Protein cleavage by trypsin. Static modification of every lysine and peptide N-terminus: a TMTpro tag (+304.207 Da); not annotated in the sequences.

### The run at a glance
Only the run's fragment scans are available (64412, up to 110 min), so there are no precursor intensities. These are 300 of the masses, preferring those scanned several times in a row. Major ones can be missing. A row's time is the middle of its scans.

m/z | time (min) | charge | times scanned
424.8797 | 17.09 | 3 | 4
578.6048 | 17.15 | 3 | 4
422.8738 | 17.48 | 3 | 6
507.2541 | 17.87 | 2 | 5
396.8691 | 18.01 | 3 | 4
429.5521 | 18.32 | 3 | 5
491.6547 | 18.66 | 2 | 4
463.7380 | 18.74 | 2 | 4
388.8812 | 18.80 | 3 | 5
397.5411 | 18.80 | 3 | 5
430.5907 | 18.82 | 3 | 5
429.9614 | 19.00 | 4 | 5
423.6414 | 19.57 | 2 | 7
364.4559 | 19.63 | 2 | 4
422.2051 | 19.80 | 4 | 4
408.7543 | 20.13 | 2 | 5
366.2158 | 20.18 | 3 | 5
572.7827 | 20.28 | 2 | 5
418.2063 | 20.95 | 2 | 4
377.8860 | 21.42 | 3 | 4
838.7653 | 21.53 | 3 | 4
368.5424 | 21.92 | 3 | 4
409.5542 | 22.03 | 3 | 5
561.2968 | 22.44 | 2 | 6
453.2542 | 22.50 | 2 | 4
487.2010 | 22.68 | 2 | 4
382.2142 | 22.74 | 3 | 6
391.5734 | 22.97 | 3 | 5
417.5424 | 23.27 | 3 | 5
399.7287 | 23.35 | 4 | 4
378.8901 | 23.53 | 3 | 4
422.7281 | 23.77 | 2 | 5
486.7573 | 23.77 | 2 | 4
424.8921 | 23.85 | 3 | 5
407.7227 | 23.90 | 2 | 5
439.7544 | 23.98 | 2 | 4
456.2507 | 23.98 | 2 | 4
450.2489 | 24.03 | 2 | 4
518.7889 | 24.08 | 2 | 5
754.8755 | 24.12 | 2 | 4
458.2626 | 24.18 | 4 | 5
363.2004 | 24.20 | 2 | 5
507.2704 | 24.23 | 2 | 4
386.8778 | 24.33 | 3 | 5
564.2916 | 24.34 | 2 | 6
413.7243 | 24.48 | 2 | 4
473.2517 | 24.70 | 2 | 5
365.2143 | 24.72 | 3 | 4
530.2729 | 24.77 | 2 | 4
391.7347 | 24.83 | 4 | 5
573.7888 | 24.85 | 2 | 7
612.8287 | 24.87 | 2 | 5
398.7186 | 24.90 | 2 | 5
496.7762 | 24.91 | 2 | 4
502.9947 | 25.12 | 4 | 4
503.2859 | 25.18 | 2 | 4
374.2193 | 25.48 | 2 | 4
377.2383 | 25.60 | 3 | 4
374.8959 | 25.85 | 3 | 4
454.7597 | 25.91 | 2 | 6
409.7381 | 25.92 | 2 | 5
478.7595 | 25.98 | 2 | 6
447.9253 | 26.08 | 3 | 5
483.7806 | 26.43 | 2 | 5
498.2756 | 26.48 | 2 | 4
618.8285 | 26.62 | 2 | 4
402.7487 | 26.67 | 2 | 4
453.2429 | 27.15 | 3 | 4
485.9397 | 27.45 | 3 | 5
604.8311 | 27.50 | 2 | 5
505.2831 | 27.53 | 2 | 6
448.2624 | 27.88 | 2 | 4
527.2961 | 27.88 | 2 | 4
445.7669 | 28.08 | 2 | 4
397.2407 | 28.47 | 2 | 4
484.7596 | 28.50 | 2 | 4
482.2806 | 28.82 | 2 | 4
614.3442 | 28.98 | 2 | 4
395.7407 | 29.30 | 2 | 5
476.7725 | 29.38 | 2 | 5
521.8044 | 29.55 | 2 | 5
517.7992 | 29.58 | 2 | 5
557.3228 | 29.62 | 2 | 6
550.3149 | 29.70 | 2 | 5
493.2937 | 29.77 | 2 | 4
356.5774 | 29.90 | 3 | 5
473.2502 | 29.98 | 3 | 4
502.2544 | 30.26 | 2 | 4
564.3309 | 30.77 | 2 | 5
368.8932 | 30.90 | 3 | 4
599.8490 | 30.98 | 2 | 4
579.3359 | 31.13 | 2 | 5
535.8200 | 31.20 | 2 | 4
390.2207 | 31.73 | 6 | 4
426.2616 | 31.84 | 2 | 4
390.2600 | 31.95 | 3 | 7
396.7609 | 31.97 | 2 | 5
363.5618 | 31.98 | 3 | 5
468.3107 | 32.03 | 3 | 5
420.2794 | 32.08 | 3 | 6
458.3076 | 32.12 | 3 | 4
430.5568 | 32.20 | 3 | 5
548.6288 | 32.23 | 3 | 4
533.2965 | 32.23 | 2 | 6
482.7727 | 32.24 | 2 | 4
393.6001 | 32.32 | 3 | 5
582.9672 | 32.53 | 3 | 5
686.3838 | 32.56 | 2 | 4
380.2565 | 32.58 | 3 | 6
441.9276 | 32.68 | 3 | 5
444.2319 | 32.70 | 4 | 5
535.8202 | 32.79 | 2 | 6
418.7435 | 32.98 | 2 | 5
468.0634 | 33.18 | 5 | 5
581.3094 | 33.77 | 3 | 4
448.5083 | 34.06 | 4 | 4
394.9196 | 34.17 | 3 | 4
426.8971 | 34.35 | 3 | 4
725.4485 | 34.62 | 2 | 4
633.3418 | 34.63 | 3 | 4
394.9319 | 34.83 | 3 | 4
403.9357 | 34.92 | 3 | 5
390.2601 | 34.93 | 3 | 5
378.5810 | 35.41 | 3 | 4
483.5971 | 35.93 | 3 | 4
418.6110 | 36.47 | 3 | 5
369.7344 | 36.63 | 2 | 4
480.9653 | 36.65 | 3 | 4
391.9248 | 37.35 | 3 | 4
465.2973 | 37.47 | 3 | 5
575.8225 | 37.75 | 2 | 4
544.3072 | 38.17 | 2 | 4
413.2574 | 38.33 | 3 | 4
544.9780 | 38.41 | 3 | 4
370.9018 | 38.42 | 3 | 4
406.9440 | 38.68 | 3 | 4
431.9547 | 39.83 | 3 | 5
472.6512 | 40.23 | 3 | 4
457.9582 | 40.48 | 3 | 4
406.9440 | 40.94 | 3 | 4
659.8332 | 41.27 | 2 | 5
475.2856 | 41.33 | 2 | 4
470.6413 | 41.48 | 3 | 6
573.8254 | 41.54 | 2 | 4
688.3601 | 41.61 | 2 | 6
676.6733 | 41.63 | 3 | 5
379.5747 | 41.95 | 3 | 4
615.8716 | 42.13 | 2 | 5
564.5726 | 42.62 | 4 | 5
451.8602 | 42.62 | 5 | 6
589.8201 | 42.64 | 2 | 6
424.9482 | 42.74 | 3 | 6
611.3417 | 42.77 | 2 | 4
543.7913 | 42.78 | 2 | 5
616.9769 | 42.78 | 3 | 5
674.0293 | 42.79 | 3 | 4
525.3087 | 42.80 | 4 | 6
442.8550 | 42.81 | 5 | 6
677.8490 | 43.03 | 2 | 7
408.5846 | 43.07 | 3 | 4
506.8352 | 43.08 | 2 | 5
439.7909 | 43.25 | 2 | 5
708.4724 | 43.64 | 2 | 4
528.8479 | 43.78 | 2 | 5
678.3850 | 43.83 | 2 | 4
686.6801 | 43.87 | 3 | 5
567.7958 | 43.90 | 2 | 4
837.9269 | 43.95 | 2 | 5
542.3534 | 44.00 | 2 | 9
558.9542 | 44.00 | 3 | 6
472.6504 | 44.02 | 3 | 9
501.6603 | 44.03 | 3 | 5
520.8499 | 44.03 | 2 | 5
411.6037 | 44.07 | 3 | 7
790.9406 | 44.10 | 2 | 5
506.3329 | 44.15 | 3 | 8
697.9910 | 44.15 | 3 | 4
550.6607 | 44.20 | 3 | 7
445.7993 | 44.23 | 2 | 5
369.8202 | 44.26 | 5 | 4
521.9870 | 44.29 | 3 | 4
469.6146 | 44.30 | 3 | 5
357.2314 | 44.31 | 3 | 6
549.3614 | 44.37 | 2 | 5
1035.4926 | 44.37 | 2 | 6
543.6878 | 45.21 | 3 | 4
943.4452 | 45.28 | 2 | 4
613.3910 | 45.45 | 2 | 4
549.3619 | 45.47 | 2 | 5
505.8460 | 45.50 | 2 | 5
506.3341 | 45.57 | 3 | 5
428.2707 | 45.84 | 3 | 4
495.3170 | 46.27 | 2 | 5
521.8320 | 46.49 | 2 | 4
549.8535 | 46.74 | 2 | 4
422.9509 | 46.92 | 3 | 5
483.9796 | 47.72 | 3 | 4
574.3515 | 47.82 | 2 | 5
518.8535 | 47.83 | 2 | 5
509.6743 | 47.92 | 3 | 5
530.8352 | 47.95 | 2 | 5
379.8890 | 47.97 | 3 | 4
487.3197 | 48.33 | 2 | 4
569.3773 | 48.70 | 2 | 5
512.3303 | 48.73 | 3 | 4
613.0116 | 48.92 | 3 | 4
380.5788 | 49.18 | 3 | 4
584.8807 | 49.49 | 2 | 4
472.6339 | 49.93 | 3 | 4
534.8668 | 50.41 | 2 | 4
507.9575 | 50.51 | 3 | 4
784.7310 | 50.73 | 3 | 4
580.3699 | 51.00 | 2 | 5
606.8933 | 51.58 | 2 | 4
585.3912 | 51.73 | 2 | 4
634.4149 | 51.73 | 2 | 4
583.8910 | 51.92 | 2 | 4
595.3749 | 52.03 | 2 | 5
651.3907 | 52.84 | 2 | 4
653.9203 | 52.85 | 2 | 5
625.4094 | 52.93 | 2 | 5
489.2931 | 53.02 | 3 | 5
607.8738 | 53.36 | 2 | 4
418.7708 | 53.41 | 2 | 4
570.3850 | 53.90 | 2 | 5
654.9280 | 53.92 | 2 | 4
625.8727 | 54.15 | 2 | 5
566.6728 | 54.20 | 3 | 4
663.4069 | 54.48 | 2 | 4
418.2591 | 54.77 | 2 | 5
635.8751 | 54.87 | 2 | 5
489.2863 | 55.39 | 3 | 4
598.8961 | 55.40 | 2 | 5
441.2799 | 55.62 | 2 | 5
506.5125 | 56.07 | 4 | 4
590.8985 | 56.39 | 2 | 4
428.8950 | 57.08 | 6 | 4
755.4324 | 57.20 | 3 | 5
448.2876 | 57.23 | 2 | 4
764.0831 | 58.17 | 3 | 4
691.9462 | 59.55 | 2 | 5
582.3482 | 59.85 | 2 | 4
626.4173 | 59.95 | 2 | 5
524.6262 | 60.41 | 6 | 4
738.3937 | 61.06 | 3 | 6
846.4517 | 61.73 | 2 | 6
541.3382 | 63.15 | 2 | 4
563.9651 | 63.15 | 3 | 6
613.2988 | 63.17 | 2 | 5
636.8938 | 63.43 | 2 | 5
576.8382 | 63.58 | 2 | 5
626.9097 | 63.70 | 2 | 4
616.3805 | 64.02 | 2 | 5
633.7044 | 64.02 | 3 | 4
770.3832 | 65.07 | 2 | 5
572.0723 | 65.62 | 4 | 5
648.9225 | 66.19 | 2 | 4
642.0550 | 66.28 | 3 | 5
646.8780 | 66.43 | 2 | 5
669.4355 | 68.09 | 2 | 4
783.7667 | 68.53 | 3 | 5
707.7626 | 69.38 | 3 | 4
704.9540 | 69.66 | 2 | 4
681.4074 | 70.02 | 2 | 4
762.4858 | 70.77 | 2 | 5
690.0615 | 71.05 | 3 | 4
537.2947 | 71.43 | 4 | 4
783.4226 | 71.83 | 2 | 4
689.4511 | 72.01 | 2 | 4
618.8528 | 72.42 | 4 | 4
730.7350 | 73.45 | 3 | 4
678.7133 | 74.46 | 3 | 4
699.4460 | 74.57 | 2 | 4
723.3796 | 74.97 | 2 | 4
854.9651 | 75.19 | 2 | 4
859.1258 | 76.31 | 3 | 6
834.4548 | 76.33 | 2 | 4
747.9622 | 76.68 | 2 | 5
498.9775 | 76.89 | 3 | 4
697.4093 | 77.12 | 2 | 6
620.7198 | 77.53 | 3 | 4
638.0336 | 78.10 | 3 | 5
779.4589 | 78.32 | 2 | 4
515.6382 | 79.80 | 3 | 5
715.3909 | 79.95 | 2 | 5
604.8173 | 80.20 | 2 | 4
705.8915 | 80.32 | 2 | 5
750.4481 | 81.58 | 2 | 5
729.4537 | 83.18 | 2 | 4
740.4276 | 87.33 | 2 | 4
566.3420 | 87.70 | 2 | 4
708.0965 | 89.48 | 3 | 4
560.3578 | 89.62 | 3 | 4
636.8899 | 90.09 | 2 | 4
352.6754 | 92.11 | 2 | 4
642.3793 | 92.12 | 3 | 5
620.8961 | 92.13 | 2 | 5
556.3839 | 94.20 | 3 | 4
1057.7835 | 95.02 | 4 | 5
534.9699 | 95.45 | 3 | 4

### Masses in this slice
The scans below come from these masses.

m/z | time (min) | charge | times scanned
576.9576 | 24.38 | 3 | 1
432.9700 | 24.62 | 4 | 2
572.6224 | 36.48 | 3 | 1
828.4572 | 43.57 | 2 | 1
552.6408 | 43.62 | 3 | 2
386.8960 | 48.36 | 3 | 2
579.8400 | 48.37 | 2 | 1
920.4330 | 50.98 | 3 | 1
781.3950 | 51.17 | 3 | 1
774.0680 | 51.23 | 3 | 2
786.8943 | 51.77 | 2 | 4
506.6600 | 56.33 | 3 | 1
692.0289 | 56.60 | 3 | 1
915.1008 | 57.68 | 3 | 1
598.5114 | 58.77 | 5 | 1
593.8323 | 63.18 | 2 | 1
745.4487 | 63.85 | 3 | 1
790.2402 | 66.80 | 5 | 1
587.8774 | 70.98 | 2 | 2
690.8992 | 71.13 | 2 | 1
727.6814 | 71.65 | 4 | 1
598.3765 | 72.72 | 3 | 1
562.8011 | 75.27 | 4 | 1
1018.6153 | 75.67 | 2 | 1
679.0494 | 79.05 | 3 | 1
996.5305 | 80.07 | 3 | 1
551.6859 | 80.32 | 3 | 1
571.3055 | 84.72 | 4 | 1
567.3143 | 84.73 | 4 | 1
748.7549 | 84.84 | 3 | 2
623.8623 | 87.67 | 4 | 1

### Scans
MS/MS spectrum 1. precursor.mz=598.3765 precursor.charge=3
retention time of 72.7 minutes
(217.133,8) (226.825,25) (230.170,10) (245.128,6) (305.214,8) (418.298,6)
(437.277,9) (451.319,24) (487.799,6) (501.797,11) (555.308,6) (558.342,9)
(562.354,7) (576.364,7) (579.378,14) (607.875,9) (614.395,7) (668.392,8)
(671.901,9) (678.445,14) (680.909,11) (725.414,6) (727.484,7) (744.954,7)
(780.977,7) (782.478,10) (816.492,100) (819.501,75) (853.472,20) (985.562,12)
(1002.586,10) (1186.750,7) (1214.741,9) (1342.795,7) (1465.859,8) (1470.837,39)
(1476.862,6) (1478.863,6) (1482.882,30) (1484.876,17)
Explained peaks: 305.214 (intact tag), 418.298 (b1), 437.277 (b5^2), 451.319 (y1), 501.797 (b6^2), 558.342 (b7^2), 562.354 (y2-NH3), 579.378 (y2), 607.875 (b8^2), 614.395 (b3-NH3), 671.901 (b9^2), 678.445 (y3), 727.484 (b4-NH3), 985.562 (b6-NH3), 1002.586 (b6), 1186.750 (a8), 1214.741 (b8), 1342.795 (b9)
Ranking:
1. LGRLEEIVQK	very high

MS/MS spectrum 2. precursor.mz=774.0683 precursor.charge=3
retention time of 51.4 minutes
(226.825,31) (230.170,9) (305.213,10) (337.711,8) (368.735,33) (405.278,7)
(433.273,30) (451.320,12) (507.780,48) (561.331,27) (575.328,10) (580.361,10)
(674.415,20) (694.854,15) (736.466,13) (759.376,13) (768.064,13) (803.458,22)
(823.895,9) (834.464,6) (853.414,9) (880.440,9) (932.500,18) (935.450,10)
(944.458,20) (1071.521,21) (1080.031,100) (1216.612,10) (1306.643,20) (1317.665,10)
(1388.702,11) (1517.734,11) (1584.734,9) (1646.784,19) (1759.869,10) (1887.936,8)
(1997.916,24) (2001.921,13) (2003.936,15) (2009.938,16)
Explained peaks: 305.213 (intact tag), 368.735 (y3^2), 405.278 (a1), 433.273 (b1), 451.320 (y1), 507.780 (y5^2), 561.331 (b2), 580.361 (y2), 674.415 (b3), 694.854 (y9^2), 736.466 (y3), 759.376 (y10^2), 768.064 (p-H2O^3), 803.458 (b4), 823.895 (y11^2), 834.464 (y4-NH3), 880.440 (y12^2), 932.500 (b5), 935.450 (b13^2), 944.458 (y13^2), 1216.612 (y7), 1306.643 (b9), 1317.665 (y8), 1388.702 (y9), 1517.734 (y10), 1584.734 (b11), 1646.784 (y11), 1759.869 (y12), 1887.936 (y13)
Ranking:
1. QQIEEATSDYDREK	very high

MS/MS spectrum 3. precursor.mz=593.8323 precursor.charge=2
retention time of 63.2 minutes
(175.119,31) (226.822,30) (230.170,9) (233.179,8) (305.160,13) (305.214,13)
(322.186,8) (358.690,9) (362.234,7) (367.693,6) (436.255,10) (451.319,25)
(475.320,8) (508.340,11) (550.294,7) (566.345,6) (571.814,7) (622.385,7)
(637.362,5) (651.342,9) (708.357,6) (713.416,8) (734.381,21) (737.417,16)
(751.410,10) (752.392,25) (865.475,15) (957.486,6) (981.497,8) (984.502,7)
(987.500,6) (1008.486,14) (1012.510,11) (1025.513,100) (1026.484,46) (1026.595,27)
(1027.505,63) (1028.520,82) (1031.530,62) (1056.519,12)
Explained peaks: 175.119 (y1), 305.160 (y2-NH3), 305.214 (intact tag), 322.186 (y2), 367.693 (y6-NH3^2), 436.255 (b1), 550.294 (b2), 637.362 (y5), 651.342 (b3), 734.381 (b4-H2O), 751.410 (y6), 752.392 (b4), 865.475 (b5)
Ranking:
1. MNTTLFR	very high

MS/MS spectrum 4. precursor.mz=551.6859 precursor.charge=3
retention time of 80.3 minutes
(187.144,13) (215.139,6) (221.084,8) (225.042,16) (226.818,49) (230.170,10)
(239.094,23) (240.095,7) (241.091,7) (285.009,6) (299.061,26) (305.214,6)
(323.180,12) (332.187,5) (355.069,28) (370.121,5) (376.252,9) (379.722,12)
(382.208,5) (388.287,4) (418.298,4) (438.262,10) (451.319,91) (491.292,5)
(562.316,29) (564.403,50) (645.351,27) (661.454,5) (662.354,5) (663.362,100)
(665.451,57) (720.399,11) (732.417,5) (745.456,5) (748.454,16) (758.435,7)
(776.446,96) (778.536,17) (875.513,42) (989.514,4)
Explained peaks: 187.144 (int. TL-CO), 215.139 (int. TL), 305.214 (intact tag), 376.252 (b1), 451.319 (y1), 562.316 (b3), 564.403 (y2), 645.351 (b4-H2O), 663.362 (b4), 665.451 (y3), 748.454 (a5), 758.435 (b5-H2O), 776.446 (b5), 778.536 (y4), 875.513 (b6)
Ranking:
1. AADTLVITLK	very high

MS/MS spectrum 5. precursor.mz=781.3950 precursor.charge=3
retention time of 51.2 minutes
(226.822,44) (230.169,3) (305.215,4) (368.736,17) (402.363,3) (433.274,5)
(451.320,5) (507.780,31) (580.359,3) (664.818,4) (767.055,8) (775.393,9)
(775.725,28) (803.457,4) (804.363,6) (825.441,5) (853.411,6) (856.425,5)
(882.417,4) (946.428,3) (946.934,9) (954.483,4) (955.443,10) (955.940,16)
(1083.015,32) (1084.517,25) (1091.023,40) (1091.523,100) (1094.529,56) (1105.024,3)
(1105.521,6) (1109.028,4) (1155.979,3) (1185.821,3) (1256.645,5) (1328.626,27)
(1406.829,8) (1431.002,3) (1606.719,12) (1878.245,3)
Against scan 2, this peptide measures about 21.98 Da heavier. The peaks in common include that scan's b1, y1, y2, y3^2 and y5^2. Moved by the same mass, divided by the ion's charge: scan 2's b4 to 825.441, b5 to 954.483, b9 to 1328.626, b11 to 1606.719, b13^2 to 946.428.
Explained peaks: 305.215 (intact tag), 368.736 (y3^2), 433.274 (b1), 451.320 (y1), 507.780 (y5^2), 580.359 (y2), 775.393 (p-H2O^3), 775.725 (p-NH3^3), 825.441 (b4), 882.417 (y12-H2O^2), 946.428 (b13^2), 946.934 (y13-NH3^2), 954.483 (b5), 1328.626 (b9), 1606.719 (b11)
Ranking:
1. QQIEEATSDYDREK, carrying a sodium ion in place of a proton (+21.982 Da) at an undetermined site	high

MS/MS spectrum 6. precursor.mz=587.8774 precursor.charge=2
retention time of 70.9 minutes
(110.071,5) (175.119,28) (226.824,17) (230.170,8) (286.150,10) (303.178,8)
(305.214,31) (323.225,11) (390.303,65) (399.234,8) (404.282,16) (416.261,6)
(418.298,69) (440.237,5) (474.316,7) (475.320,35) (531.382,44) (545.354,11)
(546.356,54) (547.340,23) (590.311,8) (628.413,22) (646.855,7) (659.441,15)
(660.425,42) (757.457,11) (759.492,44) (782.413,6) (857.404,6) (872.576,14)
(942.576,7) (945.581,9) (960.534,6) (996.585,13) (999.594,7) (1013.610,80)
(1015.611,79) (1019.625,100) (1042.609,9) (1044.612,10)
Explained peaks: 175.119 (y1), 286.150 (y2-NH3), 303.178 (y2), 305.214 (intact tag), 390.303 (a1), 399.234 (y3-NH3), 416.261 (y3), 418.298 (b1), 547.340 (b2), 628.413 (y5), 660.425 (b3), 757.457 (y6), 759.492 (b4), 872.576 (b5)
Ranking:
1. LELVIQR	very high

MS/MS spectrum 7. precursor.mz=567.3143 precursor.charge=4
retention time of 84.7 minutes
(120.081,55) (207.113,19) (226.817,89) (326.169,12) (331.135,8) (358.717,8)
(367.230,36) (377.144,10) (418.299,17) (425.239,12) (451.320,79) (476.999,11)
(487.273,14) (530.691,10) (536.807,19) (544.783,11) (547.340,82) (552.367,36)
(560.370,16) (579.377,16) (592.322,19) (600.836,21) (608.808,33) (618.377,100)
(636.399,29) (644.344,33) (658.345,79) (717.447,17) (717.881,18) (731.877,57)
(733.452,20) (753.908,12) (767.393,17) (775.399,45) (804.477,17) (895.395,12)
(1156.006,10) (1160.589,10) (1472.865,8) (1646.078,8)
Explained peaks: -
Ranking: unidentified

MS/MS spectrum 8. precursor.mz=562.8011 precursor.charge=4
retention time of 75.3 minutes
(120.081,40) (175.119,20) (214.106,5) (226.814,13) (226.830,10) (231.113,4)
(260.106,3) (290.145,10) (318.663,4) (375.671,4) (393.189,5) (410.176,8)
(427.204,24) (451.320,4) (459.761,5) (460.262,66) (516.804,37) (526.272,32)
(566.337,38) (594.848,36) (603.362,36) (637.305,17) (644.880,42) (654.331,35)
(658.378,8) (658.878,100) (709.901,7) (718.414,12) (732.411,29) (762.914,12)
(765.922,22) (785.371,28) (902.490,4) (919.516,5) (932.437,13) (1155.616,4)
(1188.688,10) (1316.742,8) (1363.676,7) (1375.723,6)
Explained peaks: 120.081 (imm F), 175.119 (y1), 214.106 (y3^2), 260.106 (int. MQ), 290.145 (y2), 318.663 (y5-H2O^2), 393.189 (y6^2), 410.176 (y3-NH3), 427.204 (y3), 460.262 (b5^2), 516.804 (b6^2), 526.272 (y4), 566.337 (b7^2), 594.848 (b8^2), 637.305 (y5-NH3), 654.331 (y5), 658.878 (b9^2), 732.411 (b10^2), 785.371 (y6), 902.490 (b5-NH3), 919.516 (b5), 932.437 (y7), 1188.688 (b8), 1316.742 (b9)
Ranking:
1. LRTEDIVGQFMQVHDR	very high

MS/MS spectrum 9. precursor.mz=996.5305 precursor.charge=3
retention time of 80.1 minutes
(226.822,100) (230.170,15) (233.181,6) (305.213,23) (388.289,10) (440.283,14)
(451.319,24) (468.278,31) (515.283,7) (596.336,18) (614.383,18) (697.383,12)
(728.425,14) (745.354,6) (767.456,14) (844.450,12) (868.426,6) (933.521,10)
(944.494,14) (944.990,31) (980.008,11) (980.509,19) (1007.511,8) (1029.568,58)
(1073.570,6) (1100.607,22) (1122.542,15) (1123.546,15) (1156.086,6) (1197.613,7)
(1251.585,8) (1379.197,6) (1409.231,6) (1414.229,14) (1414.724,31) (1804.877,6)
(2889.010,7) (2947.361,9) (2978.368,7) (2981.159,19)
Explained peaks: 305.213 (intact tag), 440.283 (a1), 451.319 (y1), 468.278 (b1), 515.283 (y6^2), 596.336 (b2), 614.383 (y2), 697.383 (b3), 728.425 (y3), 844.450 (b4), 933.521 (y11^2), 944.494 (b10^2), 980.008 (b11^2), 980.509 (b11^2 isotope), 1007.511 (b5), 1029.568 (y6), 1100.607 (y7), 1122.542 (b6), 1123.546 (b6 isotope), 1251.585 (b7)
Ranking:
1. YQTFYDEGFKAPGFNYK	very high

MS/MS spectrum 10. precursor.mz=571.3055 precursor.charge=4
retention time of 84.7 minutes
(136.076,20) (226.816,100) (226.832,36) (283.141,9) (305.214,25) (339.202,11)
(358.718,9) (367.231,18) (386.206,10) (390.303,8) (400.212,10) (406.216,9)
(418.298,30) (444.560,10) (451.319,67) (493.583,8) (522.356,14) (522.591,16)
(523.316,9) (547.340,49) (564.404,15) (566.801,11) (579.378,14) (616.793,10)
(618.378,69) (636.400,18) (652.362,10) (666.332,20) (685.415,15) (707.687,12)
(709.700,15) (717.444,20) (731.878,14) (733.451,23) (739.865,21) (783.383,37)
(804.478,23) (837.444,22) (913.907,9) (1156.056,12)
Explained peaks: 283.141 (int. PGQ), 305.214 (intact tag), 358.718 (y4-NH3^2), 367.231 (y4^2), 390.303 (a1), 418.298 (b1), 451.319 (y1), 547.340 (b2), 566.801 (p-H2O^4), 579.378 (y2), 618.378 (b3), 636.400 (y3), 666.332 (y9^2), 717.444 (b4), 733.451 (y4), 739.865 (y10^2), 783.383 (y11^2), 804.478 (b5)
Ranking:
1. LEAVSFDQVFAPGQK with a calcium ion in place of two protons (+37.947 Da) (unlocalised)	high

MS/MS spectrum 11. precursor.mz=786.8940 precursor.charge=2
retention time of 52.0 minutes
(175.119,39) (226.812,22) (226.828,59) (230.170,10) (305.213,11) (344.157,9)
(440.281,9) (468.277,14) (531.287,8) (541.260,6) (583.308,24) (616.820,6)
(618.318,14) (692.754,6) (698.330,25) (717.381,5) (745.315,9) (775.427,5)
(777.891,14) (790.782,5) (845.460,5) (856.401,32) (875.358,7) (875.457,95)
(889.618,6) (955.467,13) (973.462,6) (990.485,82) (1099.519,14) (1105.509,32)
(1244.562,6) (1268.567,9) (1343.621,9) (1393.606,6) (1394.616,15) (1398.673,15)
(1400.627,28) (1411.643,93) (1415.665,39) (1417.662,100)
Explained peaks: 175.119 (y1), 305.213 (intact tag), 344.157 (y3-NH3), 440.281 (a1), 468.277 (b1), 531.287 (y5), 583.308 (b2), 618.318 (y6), 698.330 (b3), 717.381 (y7), 777.891 (p-H2O^2), 856.401 (b5), 875.457 (y9), 955.467 (b6), 973.462 (y10-NH3), 990.485 (y10), 1099.519 (b8), 1105.509 (y11), 1398.673 (b11)
Ranking:
1. YDDSAVSGIADR	very high

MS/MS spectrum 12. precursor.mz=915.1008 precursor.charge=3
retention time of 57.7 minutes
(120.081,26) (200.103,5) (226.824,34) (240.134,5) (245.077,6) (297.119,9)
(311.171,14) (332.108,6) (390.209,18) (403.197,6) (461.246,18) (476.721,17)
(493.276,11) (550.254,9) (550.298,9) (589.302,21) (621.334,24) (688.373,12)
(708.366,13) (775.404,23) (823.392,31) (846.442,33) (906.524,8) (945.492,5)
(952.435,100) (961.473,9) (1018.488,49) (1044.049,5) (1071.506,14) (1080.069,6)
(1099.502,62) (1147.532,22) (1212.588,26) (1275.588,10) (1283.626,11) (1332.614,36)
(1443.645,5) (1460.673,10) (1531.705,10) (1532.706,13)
Explained peaks: 120.081 (imm F), 200.103 (int. AQ), 245.077 (int. DE), 332.108 (int. SDE), 390.209 (y4), 461.246 (y5), 493.276 (b2), 550.298 (b3), 589.302 (y6), 621.334 (b4), 688.373 (y7), 708.366 (b5), 775.404 (y8), 823.392 (b6), 846.442 (y9), 952.435 (b7), 961.473 (y10), 1018.488 (y11), 1071.506 (a8), 1099.502 (b8), 1147.532 (y12), 1212.588 (b9), 1275.588 (y13), 1283.626 (b10), 1332.614 (y14), 1443.645 (y15-NH3), 1460.673 (y15), 1531.705 (y16), 1532.706 (y16 isotope)
Ranking:
1. GMGASDEFIAQGQEGDASVQAGGTR	very high

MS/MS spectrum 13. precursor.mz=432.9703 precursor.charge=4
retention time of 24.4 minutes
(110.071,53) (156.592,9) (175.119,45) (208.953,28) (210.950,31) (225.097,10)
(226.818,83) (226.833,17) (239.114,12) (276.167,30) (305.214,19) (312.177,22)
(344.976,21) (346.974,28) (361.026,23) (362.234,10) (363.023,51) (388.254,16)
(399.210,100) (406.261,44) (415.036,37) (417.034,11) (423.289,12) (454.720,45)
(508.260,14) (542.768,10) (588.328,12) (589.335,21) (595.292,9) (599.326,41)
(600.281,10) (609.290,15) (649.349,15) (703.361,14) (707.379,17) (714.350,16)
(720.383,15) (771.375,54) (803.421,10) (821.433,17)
Explained peaks: 110.071 (imm H), 156.592 (y2^2), 175.119 (y1), 225.097 (int. SH), 239.114 (int. TH), 305.214 (intact tag), 312.177 (y2), 399.210 (y3), 406.261 (b1), 454.720 (y8^2), 508.260 (b7^2), 599.326 (y5), 600.281 (b9-H2O^2), 609.290 (b9^2), 649.349 (b3), 703.361 (b4-NH3), 714.350 (y6), 720.383 (b4), 771.375 (y7), 803.421 (b5-H2O), 821.433 (b5)
Ranking:
1. TQDATHGN(deam)SLSHR	very high

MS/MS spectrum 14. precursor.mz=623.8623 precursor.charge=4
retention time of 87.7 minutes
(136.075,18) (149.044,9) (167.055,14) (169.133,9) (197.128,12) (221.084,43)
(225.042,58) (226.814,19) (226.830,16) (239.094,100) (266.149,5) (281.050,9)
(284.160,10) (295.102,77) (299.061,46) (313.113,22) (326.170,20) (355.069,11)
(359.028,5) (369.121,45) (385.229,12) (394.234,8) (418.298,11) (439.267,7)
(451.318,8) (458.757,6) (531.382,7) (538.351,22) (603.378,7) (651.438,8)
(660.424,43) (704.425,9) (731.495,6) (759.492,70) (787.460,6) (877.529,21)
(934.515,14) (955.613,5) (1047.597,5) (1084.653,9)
Explained peaks: 418.298 (b1), 439.267 (y5^2), 451.318 (y1), 538.351 (y2), 603.378 (b3), 651.438 (y3), 704.425 (b4), 787.460 (b5-H2O), 877.529 (y5), 934.515 (b6), 1047.597 (b7)
Ranking:
1. LNATTELVPVSWPEISK	high

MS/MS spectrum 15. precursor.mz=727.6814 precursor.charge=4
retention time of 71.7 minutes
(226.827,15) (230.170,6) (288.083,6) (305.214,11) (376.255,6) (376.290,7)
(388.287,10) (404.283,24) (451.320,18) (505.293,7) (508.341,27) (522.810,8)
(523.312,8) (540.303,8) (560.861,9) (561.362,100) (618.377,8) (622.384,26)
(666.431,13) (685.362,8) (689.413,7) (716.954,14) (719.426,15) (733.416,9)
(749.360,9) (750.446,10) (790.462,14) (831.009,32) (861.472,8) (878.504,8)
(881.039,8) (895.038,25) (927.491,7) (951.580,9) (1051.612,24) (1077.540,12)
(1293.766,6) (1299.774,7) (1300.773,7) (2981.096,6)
Explained peaks: 305.214 (intact tag), 376.255 (b1), 451.320 (y1), 505.293 (b2), 508.341 (y2), 540.303 (int. PLTLD), 561.362 (b5^2), 618.377 (b3), 622.384 (y3), 666.431 (b7^2), 689.413 (b4), 716.954 (b8^2), 733.416 (y4-NH3), 750.446 (y4), 831.009 (b10^2), 861.472 (y5-NH3), 878.504 (y5), 895.038 (b11^2), 951.580 (b12^2)
Ranking:
1. AELAKPLTLDQLQQQNGK	very high

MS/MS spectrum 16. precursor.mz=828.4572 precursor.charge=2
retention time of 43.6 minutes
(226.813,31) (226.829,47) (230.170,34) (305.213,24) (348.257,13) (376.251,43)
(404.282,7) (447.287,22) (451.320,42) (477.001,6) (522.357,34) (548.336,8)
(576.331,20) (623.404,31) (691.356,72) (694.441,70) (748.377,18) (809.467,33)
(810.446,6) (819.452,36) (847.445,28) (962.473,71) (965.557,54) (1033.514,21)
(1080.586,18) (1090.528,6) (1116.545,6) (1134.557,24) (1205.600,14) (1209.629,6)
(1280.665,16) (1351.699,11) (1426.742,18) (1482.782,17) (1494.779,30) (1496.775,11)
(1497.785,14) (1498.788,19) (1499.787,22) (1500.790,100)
Explained peaks: 305.213 (intact tag), 348.257 (a1), 376.251 (b1), 447.287 (b2), 451.320 (y1), 522.357 (y2), 548.336 (a3), 576.331 (b3), 623.404 (y3), 691.356 (b4), 694.441 (y4), 748.377 (b5), 809.467 (y5), 819.452 (p-H2O^2), 847.445 (b6), 962.473 (b7), 965.557 (y7), 1033.514 (b8), 1080.586 (y8), 1116.545 (b9-H2O), 1134.557 (b9), 1205.600 (b10), 1209.629 (y9), 1280.665 (y10)
Ranking:
1. AAEDGVDATAK	very high

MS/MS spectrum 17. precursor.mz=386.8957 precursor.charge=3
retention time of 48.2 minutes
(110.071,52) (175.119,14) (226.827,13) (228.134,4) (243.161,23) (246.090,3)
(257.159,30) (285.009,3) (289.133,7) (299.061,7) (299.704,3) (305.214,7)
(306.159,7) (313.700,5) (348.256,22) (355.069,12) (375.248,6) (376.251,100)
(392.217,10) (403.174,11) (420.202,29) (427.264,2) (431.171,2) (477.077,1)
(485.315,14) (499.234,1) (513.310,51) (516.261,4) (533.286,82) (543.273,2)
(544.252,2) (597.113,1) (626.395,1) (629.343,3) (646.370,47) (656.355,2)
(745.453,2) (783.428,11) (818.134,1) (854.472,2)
Explained peaks: 110.071 (imm H), 175.119 (y1), 228.134 (int. LN), 246.090 (int. NM), 257.159 (b2^2), 289.133 (y2-NH3), 305.214 (intact tag), 306.159 (y2), 313.700 (b3^2), 348.256 (a1), 376.251 (b1), 392.217 (y6^2), 403.174 (y3-NH3), 420.202 (y3), 427.264 (b5^2), 485.315 (a2), 513.310 (b2), 516.261 (y4-NH3), 533.286 (y4), 626.395 (b3), 629.343 (y5-NH3), 646.370 (y5), 783.428 (y6)
Ranking:
1. AHLLNMR	very high

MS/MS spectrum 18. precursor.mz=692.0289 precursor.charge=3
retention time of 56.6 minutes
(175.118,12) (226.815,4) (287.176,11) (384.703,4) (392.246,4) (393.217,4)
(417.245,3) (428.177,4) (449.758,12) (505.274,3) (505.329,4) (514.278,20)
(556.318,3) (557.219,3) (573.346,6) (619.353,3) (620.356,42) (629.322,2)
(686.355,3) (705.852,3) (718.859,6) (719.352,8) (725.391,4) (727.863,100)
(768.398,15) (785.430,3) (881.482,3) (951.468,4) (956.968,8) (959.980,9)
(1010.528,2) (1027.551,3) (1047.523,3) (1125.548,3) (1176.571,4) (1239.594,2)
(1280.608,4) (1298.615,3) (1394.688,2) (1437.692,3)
Explained peaks: 175.118 (y1), 287.176 (y4^2), 384.703 (y6-NH3^2), 392.246 (b1), 393.217 (y6^2), 417.245 (y3), 428.177 (int. DPTN), 449.758 (y7^2), 505.274 (y8-H2O^2), 505.329 (b2), 514.278 (y8^2), 556.318 (y4-NH3), 557.219 (int. PTNDE), 573.346 (y4), 620.356 (b3), 686.355 (p-NH3^3), 718.859 (y12-H2O^2), 719.352 (y12-NH3^2), 727.863 (y12^2), 768.398 (y6-NH3), 785.430 (y6), 881.482 (y7-NH3), 1010.528 (y8-NH3), 1027.551 (y8), 1047.523 (b7), 1125.548 (y9-NH3), 1176.571 (b8), 1239.594 (y10-NH3), 1437.692 (y12-NH3)
Ranking:
1. SLDPTNDELPDRIER	very high

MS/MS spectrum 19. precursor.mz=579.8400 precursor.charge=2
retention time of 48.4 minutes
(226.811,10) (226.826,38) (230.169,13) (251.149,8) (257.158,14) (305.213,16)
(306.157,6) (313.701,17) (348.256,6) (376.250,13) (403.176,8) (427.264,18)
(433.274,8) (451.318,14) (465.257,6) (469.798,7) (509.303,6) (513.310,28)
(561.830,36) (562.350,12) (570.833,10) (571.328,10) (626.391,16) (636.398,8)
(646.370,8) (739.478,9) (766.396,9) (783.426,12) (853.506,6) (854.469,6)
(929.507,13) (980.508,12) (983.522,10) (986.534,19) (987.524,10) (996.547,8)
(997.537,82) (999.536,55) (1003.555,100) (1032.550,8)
The same neutral mass as scan 17, at another charge and at about the same time. Recurring here: scan 17's b1, b2, b3, b5^2, y2, y5 and y6.
Explained peaks: 305.213 (intact tag), 306.157 (y2), 348.256 (a1), 376.250 (b1), 403.176 (y3-NH3), 427.264 (b5^2), 513.310 (b2), 570.833 (p-H2O^2), 571.328 (p-NH3^2), 626.391 (b3), 646.370 (y5), 739.478 (b4), 766.396 (y6-NH3), 783.426 (y6)
Ranking:
1. AHLLNMR	very high

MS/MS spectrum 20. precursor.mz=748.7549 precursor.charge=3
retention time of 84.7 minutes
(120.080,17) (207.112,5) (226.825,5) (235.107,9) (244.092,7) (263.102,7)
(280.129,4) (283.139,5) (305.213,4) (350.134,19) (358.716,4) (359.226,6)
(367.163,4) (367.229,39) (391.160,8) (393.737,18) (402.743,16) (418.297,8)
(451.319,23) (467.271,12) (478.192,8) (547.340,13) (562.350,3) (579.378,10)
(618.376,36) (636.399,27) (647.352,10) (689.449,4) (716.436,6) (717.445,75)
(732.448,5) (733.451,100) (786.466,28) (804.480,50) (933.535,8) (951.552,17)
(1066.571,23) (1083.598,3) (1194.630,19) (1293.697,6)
Relative to scan 10, this peptide measures about 37.95 Da lighter. The peaks in common include that scan's b3, b4, b5, y1, y2, y3, y4 and y4^2. Moved by the same mass, divided by the ion's charge: scan 10's y9^2 to 647.352.
Explained peaks: 120.080 (imm F), 207.112 (int. SF-CO), 235.107 (int. SF), 244.092 (int. DQ), 263.102 (int. FD), 283.139 (int. PGQ), 305.213 (intact tag), 350.134 (int. SFD), 358.716 (y4-NH3^2), 367.229 (y4^2), 391.160 (int. FDQ), 402.743 (y5^2), 418.297 (b1), 451.319 (y1), 478.192 (int. SFDQ), 547.340 (b2), 562.350 (y2-NH3), 579.378 (y2), 618.376 (b3), 636.399 (y3), 647.352 (y9^2), 689.449 (a4), 717.445 (b4), 733.451 (y4), 786.466 (b5-H2O), 804.480 (b5), 933.535 (b6-H2O), 951.552 (b6), 1066.571 (b7), 1194.630 (b8), 1293.697 (b9)
Ranking:
1. LEAVSFDQVFAPGQK	very high

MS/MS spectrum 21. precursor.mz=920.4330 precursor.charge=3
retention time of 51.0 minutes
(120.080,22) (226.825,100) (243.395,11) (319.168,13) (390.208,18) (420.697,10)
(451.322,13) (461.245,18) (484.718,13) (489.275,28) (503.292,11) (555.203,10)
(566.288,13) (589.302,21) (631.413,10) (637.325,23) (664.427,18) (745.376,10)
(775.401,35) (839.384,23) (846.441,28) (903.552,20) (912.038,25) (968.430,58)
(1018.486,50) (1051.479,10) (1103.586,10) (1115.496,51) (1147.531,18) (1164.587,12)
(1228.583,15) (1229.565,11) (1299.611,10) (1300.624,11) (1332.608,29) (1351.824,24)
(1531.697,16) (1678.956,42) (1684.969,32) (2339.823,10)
Relative to scan 12, this peptide measures about 16.00 Da heavier. Recurring here: that scan's y5, y6, y8, y9, y11, y12, y14 and y16. Shifted by that mass: that scan's b3 to 566.288, b4 to 637.325, b6 to 839.384, b7 to 968.430, b8 to 1115.496.
Explained peaks: 120.080 (imm F), 390.208 (y4), 461.245 (y5), 566.288 (b3), 589.302 (y6), 637.325 (b4), 775.401 (y8), 839.384 (b6), 846.441 (y9), 968.430 (b7), 1018.486 (y11), 1115.496 (b8), 1147.531 (y12), 1164.587 (b9-CH4SO), 1228.583 (b9), 1299.611 (b10), 1300.624 (b10 isotope), 1332.608 (y14), 1531.697 (y16)
Ranking:
1. GM(ox)GASDEFIAQGQEGDASVQAGGTR	very high

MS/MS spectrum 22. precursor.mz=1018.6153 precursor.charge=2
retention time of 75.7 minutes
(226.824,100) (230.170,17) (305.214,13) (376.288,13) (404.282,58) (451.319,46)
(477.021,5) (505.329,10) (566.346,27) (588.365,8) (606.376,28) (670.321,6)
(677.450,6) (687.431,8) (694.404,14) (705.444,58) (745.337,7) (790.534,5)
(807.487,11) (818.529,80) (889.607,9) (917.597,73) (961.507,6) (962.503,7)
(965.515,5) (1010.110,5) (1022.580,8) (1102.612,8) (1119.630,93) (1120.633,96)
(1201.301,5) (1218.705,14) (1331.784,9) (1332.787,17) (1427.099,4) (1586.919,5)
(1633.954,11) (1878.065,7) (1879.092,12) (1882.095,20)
Explained peaks: 305.214 (intact tag), 376.288 (a1), 404.282 (b1), 451.319 (y1), 505.329 (b2), 566.346 (y2), 588.365 (b3-H2O), 606.376 (b3), 677.450 (a4), 687.431 (b4-H2O), 694.404 (y3), 705.444 (b4), 790.534 (a5), 807.487 (y4), 818.529 (b5), 889.607 (a6), 917.597 (b6), 1022.580 (y6), 1102.612 (y7-NH3), 1119.630 (y7), 1120.633 (y7 isotope), 1218.705 (y8), 1331.784 (y9)
Ranking:
1. VTTVLVPSQLQDK	very high

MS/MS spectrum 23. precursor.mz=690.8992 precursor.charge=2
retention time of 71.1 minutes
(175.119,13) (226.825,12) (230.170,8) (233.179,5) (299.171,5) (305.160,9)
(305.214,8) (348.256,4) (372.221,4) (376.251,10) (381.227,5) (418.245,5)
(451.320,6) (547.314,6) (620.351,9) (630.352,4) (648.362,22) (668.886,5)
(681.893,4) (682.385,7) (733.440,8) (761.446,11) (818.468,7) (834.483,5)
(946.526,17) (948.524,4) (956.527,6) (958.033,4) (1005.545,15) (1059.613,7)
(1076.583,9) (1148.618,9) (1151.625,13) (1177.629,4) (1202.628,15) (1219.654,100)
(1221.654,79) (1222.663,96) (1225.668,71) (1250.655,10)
Explained peaks: 175.119 (y1), 299.171 (int. IGQ), 305.160 (y2-NH3), 305.214 (intact tag), 348.256 (a1), 376.251 (b1), 418.245 (y3-NH3), 547.314 (b3), 620.351 (y5), 630.352 (b4-H2O), 648.362 (b4), 681.893 (p-H2O^2), 682.385 (p-NH3^2), 733.440 (y6), 761.446 (b5), 818.468 (b6), 834.483 (y7), 946.526 (b7), 948.524 (y8), 1005.545 (y9), 1059.613 (b8)
Ranking:
1. AGNTIGQLFR	low
2. AGNTLGQLFR	low
I/L variants: identical fragment masses.

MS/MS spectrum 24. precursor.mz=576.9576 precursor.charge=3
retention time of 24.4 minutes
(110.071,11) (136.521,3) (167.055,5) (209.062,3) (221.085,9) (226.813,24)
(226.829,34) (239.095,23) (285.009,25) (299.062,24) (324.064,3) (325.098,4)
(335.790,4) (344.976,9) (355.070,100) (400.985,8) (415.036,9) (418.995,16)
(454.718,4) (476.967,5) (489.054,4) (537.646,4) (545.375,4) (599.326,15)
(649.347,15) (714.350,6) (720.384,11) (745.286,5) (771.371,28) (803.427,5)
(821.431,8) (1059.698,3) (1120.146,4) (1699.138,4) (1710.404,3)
The same neutral mass as scan 13, at another charge and at about the same time. Recurring here: that scan's b3, b4, b5, y5, y6, y7 and y8^2.
Explained peaks: 110.071 (imm H), 454.718 (y8^2), 599.326 (y5), 649.347 (b3), 714.350 (y6), 720.384 (b4), 771.371 (y7), 803.427 (b5-H2O), 821.431 (b5)
Ranking:
1. TQDATHGN(deam)SLSHR	very high

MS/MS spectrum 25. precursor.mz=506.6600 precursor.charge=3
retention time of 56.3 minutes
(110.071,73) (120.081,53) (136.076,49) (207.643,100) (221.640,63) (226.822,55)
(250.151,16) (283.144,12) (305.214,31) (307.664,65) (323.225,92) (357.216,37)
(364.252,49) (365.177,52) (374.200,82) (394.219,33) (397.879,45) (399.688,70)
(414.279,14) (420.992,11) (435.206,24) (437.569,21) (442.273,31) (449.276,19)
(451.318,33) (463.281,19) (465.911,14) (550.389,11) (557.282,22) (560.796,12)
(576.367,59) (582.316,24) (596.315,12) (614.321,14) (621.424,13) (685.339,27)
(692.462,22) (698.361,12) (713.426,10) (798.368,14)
Explained peaks: 110.071 (imm H), 305.214 (intact tag), 357.216 (b4^2), 449.276 (b6^2), 451.318 (y1), 463.281 (b2), 550.389 (y2), 576.367 (b3), 621.424 (y3), 692.462 (y4), 713.426 (b4)
Ranking:
1. GTLHIAAVK	very high

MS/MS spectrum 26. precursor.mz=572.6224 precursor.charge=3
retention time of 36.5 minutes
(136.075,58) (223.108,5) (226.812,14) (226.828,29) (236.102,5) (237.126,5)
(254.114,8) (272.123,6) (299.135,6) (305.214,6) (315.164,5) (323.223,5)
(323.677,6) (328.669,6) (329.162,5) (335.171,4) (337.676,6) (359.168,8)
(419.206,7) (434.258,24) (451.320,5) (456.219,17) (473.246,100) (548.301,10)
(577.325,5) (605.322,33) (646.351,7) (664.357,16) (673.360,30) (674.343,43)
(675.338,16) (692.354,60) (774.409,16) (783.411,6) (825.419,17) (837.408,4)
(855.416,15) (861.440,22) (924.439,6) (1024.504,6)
Explained peaks: 136.075 (imm Y), 237.126 (y4^2), 299.135 (int. PNS), 305.214 (intact tag), 328.669 (y6-NH3^2), 359.168 (y3-NH3), 434.258 (b1), 456.219 (y4-NH3), 473.246 (y4), 548.301 (b2), 577.325 (a3), 605.322 (b3), 664.357 (a4), 673.360 (y6), 674.343 (b4-H2O), 692.354 (b4), 774.409 (y7), 837.408 (b5-H2O), 855.416 (b5), 861.440 (y8), 924.439 (b6-H2O), 1024.504 (y9)
Ranking:
1. ENGSYSTTVPNSR	very high

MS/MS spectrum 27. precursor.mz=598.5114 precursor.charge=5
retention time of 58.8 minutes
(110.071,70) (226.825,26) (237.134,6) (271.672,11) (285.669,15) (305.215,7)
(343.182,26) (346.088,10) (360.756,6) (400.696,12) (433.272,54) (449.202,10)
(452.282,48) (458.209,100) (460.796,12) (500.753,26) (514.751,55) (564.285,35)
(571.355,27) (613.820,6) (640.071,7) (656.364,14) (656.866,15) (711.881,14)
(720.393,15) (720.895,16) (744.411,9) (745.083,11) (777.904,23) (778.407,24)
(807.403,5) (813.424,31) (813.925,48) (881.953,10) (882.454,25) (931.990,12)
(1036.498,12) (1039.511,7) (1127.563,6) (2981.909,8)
Explained peaks: 110.071 (imm H), 237.134 (int. VH), 285.669 (b2^2), 305.215 (intact tag), 343.182 (b3^2), 346.088 (int. DDD), 360.756 (y3^2), 400.696 (b4^2), 433.272 (b1), 449.202 (b5-H2O^2), 452.282 (y5-NH3^2), 458.209 (b5^2), 460.796 (y5^2), 514.751 (b6^2), 564.285 (b7^2), 613.820 (b8^2), 656.364 (y8^2), 656.866 (y8^2 isotope), 711.881 (y9-NH3^2), 720.393 (y9^2), 720.895 (y9^2 isotope), 777.904 (y10^2), 778.407 (y10^2 isotope), 813.424 (y11^2), 813.925 (y11^2 isotope), 881.953 (y12^2), 1127.563 (b7)
Ranking:
1. QHDDDIVVHADQFDEAELKR	very high

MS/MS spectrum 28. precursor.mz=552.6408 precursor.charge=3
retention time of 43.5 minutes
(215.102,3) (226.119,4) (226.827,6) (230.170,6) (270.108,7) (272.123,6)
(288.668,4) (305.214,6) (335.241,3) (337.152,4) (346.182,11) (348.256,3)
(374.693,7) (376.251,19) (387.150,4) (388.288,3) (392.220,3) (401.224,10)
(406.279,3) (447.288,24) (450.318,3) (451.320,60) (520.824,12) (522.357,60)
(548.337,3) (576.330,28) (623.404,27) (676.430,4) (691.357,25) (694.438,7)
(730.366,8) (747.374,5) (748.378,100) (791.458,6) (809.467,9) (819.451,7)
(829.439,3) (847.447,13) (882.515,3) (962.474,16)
Same neutral mass as scan 16, at another charge and at about the same time. Recurring here: that scan's b5, b6, b7, y1, y2, y3, y4 and y5.
Explained peaks: 215.102 (int. VD), 272.123 (int. DGV), 305.214 (intact tag), 348.256 (a1), 376.251 (b1), 387.150 (int. DGVD), 447.288 (b2), 451.320 (y1), 522.357 (y2), 548.337 (a3), 576.330 (b3), 623.404 (y3), 676.430 (y4-H2O), 691.357 (b4), 694.438 (y4), 730.366 (b5-H2O), 748.378 (b5), 791.458 (y5-H2O), 809.467 (y5), 819.451 (a6), 829.439 (b6-H2O), 847.447 (b6), 962.474 (b7)
Ranking:
1. AAEDGVDATAK	very high

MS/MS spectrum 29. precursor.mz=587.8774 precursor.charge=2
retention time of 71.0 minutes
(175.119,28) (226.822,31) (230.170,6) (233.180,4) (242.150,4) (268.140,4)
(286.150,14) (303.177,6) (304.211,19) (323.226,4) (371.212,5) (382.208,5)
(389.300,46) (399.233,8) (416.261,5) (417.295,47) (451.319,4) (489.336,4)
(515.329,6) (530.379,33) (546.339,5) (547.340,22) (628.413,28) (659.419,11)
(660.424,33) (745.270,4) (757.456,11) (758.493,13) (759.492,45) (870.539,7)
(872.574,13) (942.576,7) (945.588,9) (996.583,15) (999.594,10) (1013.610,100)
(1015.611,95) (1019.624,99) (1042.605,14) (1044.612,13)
The same precursor as scan 6 and at about the same time. The peaks in common include that scan's b3, b4, b5, y1, y2, y3, y5 and y6.
Explained peaks: 175.119 (y1), 286.150 (y2-NH3), 303.177 (y2), 399.233 (y3-NH3), 416.261 (y3), 515.329 (y4), 547.340 (b2), 628.413 (y5), 660.424 (b3), 757.456 (y6), 759.492 (b4), 872.574 (b5)
Ranking:
1. LELVIQR	very high

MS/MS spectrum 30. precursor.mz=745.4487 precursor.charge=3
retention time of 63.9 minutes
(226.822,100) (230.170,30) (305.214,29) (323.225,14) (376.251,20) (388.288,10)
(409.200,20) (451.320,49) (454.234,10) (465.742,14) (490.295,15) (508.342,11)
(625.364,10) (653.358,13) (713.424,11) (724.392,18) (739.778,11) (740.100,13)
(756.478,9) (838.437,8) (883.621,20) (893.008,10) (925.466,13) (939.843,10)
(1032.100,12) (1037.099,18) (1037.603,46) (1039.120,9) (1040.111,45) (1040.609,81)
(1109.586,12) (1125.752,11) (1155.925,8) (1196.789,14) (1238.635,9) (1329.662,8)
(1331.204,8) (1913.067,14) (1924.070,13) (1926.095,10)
Explained peaks: 305.214 (intact tag), 376.251 (b1), 451.320 (y1), 490.295 (b2), 625.364 (a3), 653.358 (b3), 724.392 (b4), 739.778 (p-NH3^3), 838.437 (b5), 883.621 (y2), 925.466 (b6), 1109.586 (b8), 1125.752 (y4), 1196.789 (y5), 1238.635 (b9)
Ranking:
1. ANYANSIAEIKK	very high

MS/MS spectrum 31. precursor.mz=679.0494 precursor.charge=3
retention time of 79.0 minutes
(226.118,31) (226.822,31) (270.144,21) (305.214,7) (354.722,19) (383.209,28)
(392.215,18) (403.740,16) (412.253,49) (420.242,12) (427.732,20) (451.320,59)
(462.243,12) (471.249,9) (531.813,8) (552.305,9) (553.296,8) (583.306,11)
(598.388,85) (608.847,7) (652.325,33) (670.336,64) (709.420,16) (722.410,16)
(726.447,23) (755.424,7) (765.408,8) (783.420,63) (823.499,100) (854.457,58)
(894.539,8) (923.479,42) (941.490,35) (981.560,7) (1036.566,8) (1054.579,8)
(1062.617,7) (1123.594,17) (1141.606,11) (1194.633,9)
Explained peaks: 226.118 (int. PQ), 305.214 (intact tag), 403.740 (y4-NH3^2), 412.253 (y4^2), 420.242 (b1), 451.320 (y1), 583.306 (b2), 598.388 (y2), 652.325 (b3-H2O), 670.336 (b3), 709.420 (y3-NH3), 726.447 (y3), 755.424 (a4), 765.408 (b4-H2O), 783.420 (b4), 823.499 (y4), 854.457 (b5), 894.539 (y5), 923.479 (b6-H2O), 941.490 (b6), 981.560 (y6), 1036.566 (b7-H2O), 1054.579 (b7), 1123.594 (b8-H2O), 1141.606 (b8), 1194.633 (b9-H2O)
Ranking:
1. DYSLASLSAPQFK	very high

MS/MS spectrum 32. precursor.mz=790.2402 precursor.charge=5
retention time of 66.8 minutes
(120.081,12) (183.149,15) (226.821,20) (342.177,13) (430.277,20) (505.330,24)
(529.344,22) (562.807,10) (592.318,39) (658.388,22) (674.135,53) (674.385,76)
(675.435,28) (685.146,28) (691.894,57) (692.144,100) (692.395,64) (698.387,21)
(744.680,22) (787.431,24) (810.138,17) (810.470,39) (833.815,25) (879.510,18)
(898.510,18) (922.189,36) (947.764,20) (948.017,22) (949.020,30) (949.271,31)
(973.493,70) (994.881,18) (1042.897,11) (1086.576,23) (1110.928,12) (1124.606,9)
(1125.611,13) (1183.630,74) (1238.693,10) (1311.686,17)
Explained peaks: 120.081 (imm F), 430.277 (y4), 505.330 (b2), 529.344 (y5), 592.318 (y11^2), 658.388 (y6), 675.435 (b4), 787.431 (y7), 810.138 (b15^3), 810.470 (b15^3 isotope), 833.815 (b16^3), 898.510 (b18^3), 922.189 (b19^3), 973.493 (y9), 1086.576 (y10), 1183.630 (y11), 1311.686 (y13)
Ranking:
1. TVIGFGSPNKAGKEEAHGAPLGEEEVALAR	high

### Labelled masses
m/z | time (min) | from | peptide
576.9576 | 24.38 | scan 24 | TQDATHGN(deam)SLSHR
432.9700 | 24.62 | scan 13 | TQDATHGN(deam)SLSHR
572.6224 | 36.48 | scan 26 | ENGSYSTTVPNSR
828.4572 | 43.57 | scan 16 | AAEDGVDATAK
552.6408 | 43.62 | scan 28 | AAEDGVDATAK
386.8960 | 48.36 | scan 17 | AHLLNMR
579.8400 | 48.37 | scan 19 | AHLLNMR
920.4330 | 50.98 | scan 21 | GM(ox)GASDEFIAQGQEGDASVQAGGTR
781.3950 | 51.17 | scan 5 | QQIEEATSDYDREK with a sodium ion in place of a proton (+21.982 Da); the site is not settled
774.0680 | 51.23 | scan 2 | QQIEEATSDYDREK
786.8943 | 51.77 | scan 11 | YDDSAVSGIADR
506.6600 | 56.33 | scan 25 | GTLHIAAVK
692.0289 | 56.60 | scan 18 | SLDPTNDELPDRIER
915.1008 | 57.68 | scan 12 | GMGASDEFIAQGQEGDASVQAGGTR
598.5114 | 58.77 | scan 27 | QHDDDIVVHADQFDEAELKR
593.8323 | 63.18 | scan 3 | MNTTLFR
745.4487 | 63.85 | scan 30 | ANYANSIAEIKK
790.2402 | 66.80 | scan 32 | TVIGFGSPNKAGKEEAHGAPLGEEEVALAR
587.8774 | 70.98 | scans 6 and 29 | LELVIQR
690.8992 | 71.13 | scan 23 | AGNTIGQLFR (I or L uncertain)
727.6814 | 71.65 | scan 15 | AELAKPLTLDQLQQQNGK
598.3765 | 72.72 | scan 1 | LGRLEEIVQK
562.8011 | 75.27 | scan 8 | LRTEDIVGQFMQVHDR
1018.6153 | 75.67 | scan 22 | VTTVLVPSQLQDK
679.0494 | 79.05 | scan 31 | DYSLASLSAPQFK
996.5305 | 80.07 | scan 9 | YQTFYDEGFKAPGFNYK
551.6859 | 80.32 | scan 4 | AADTLVITLK
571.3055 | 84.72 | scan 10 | LEAVSFDQVFAPGQK + a calcium ion in place of two protons (+37.947 Da) (site open)
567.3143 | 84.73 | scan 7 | not assigned
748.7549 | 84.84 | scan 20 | LEAVSFDQVFAPGQK
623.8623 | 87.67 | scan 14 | LNATTELVPVSWPEISK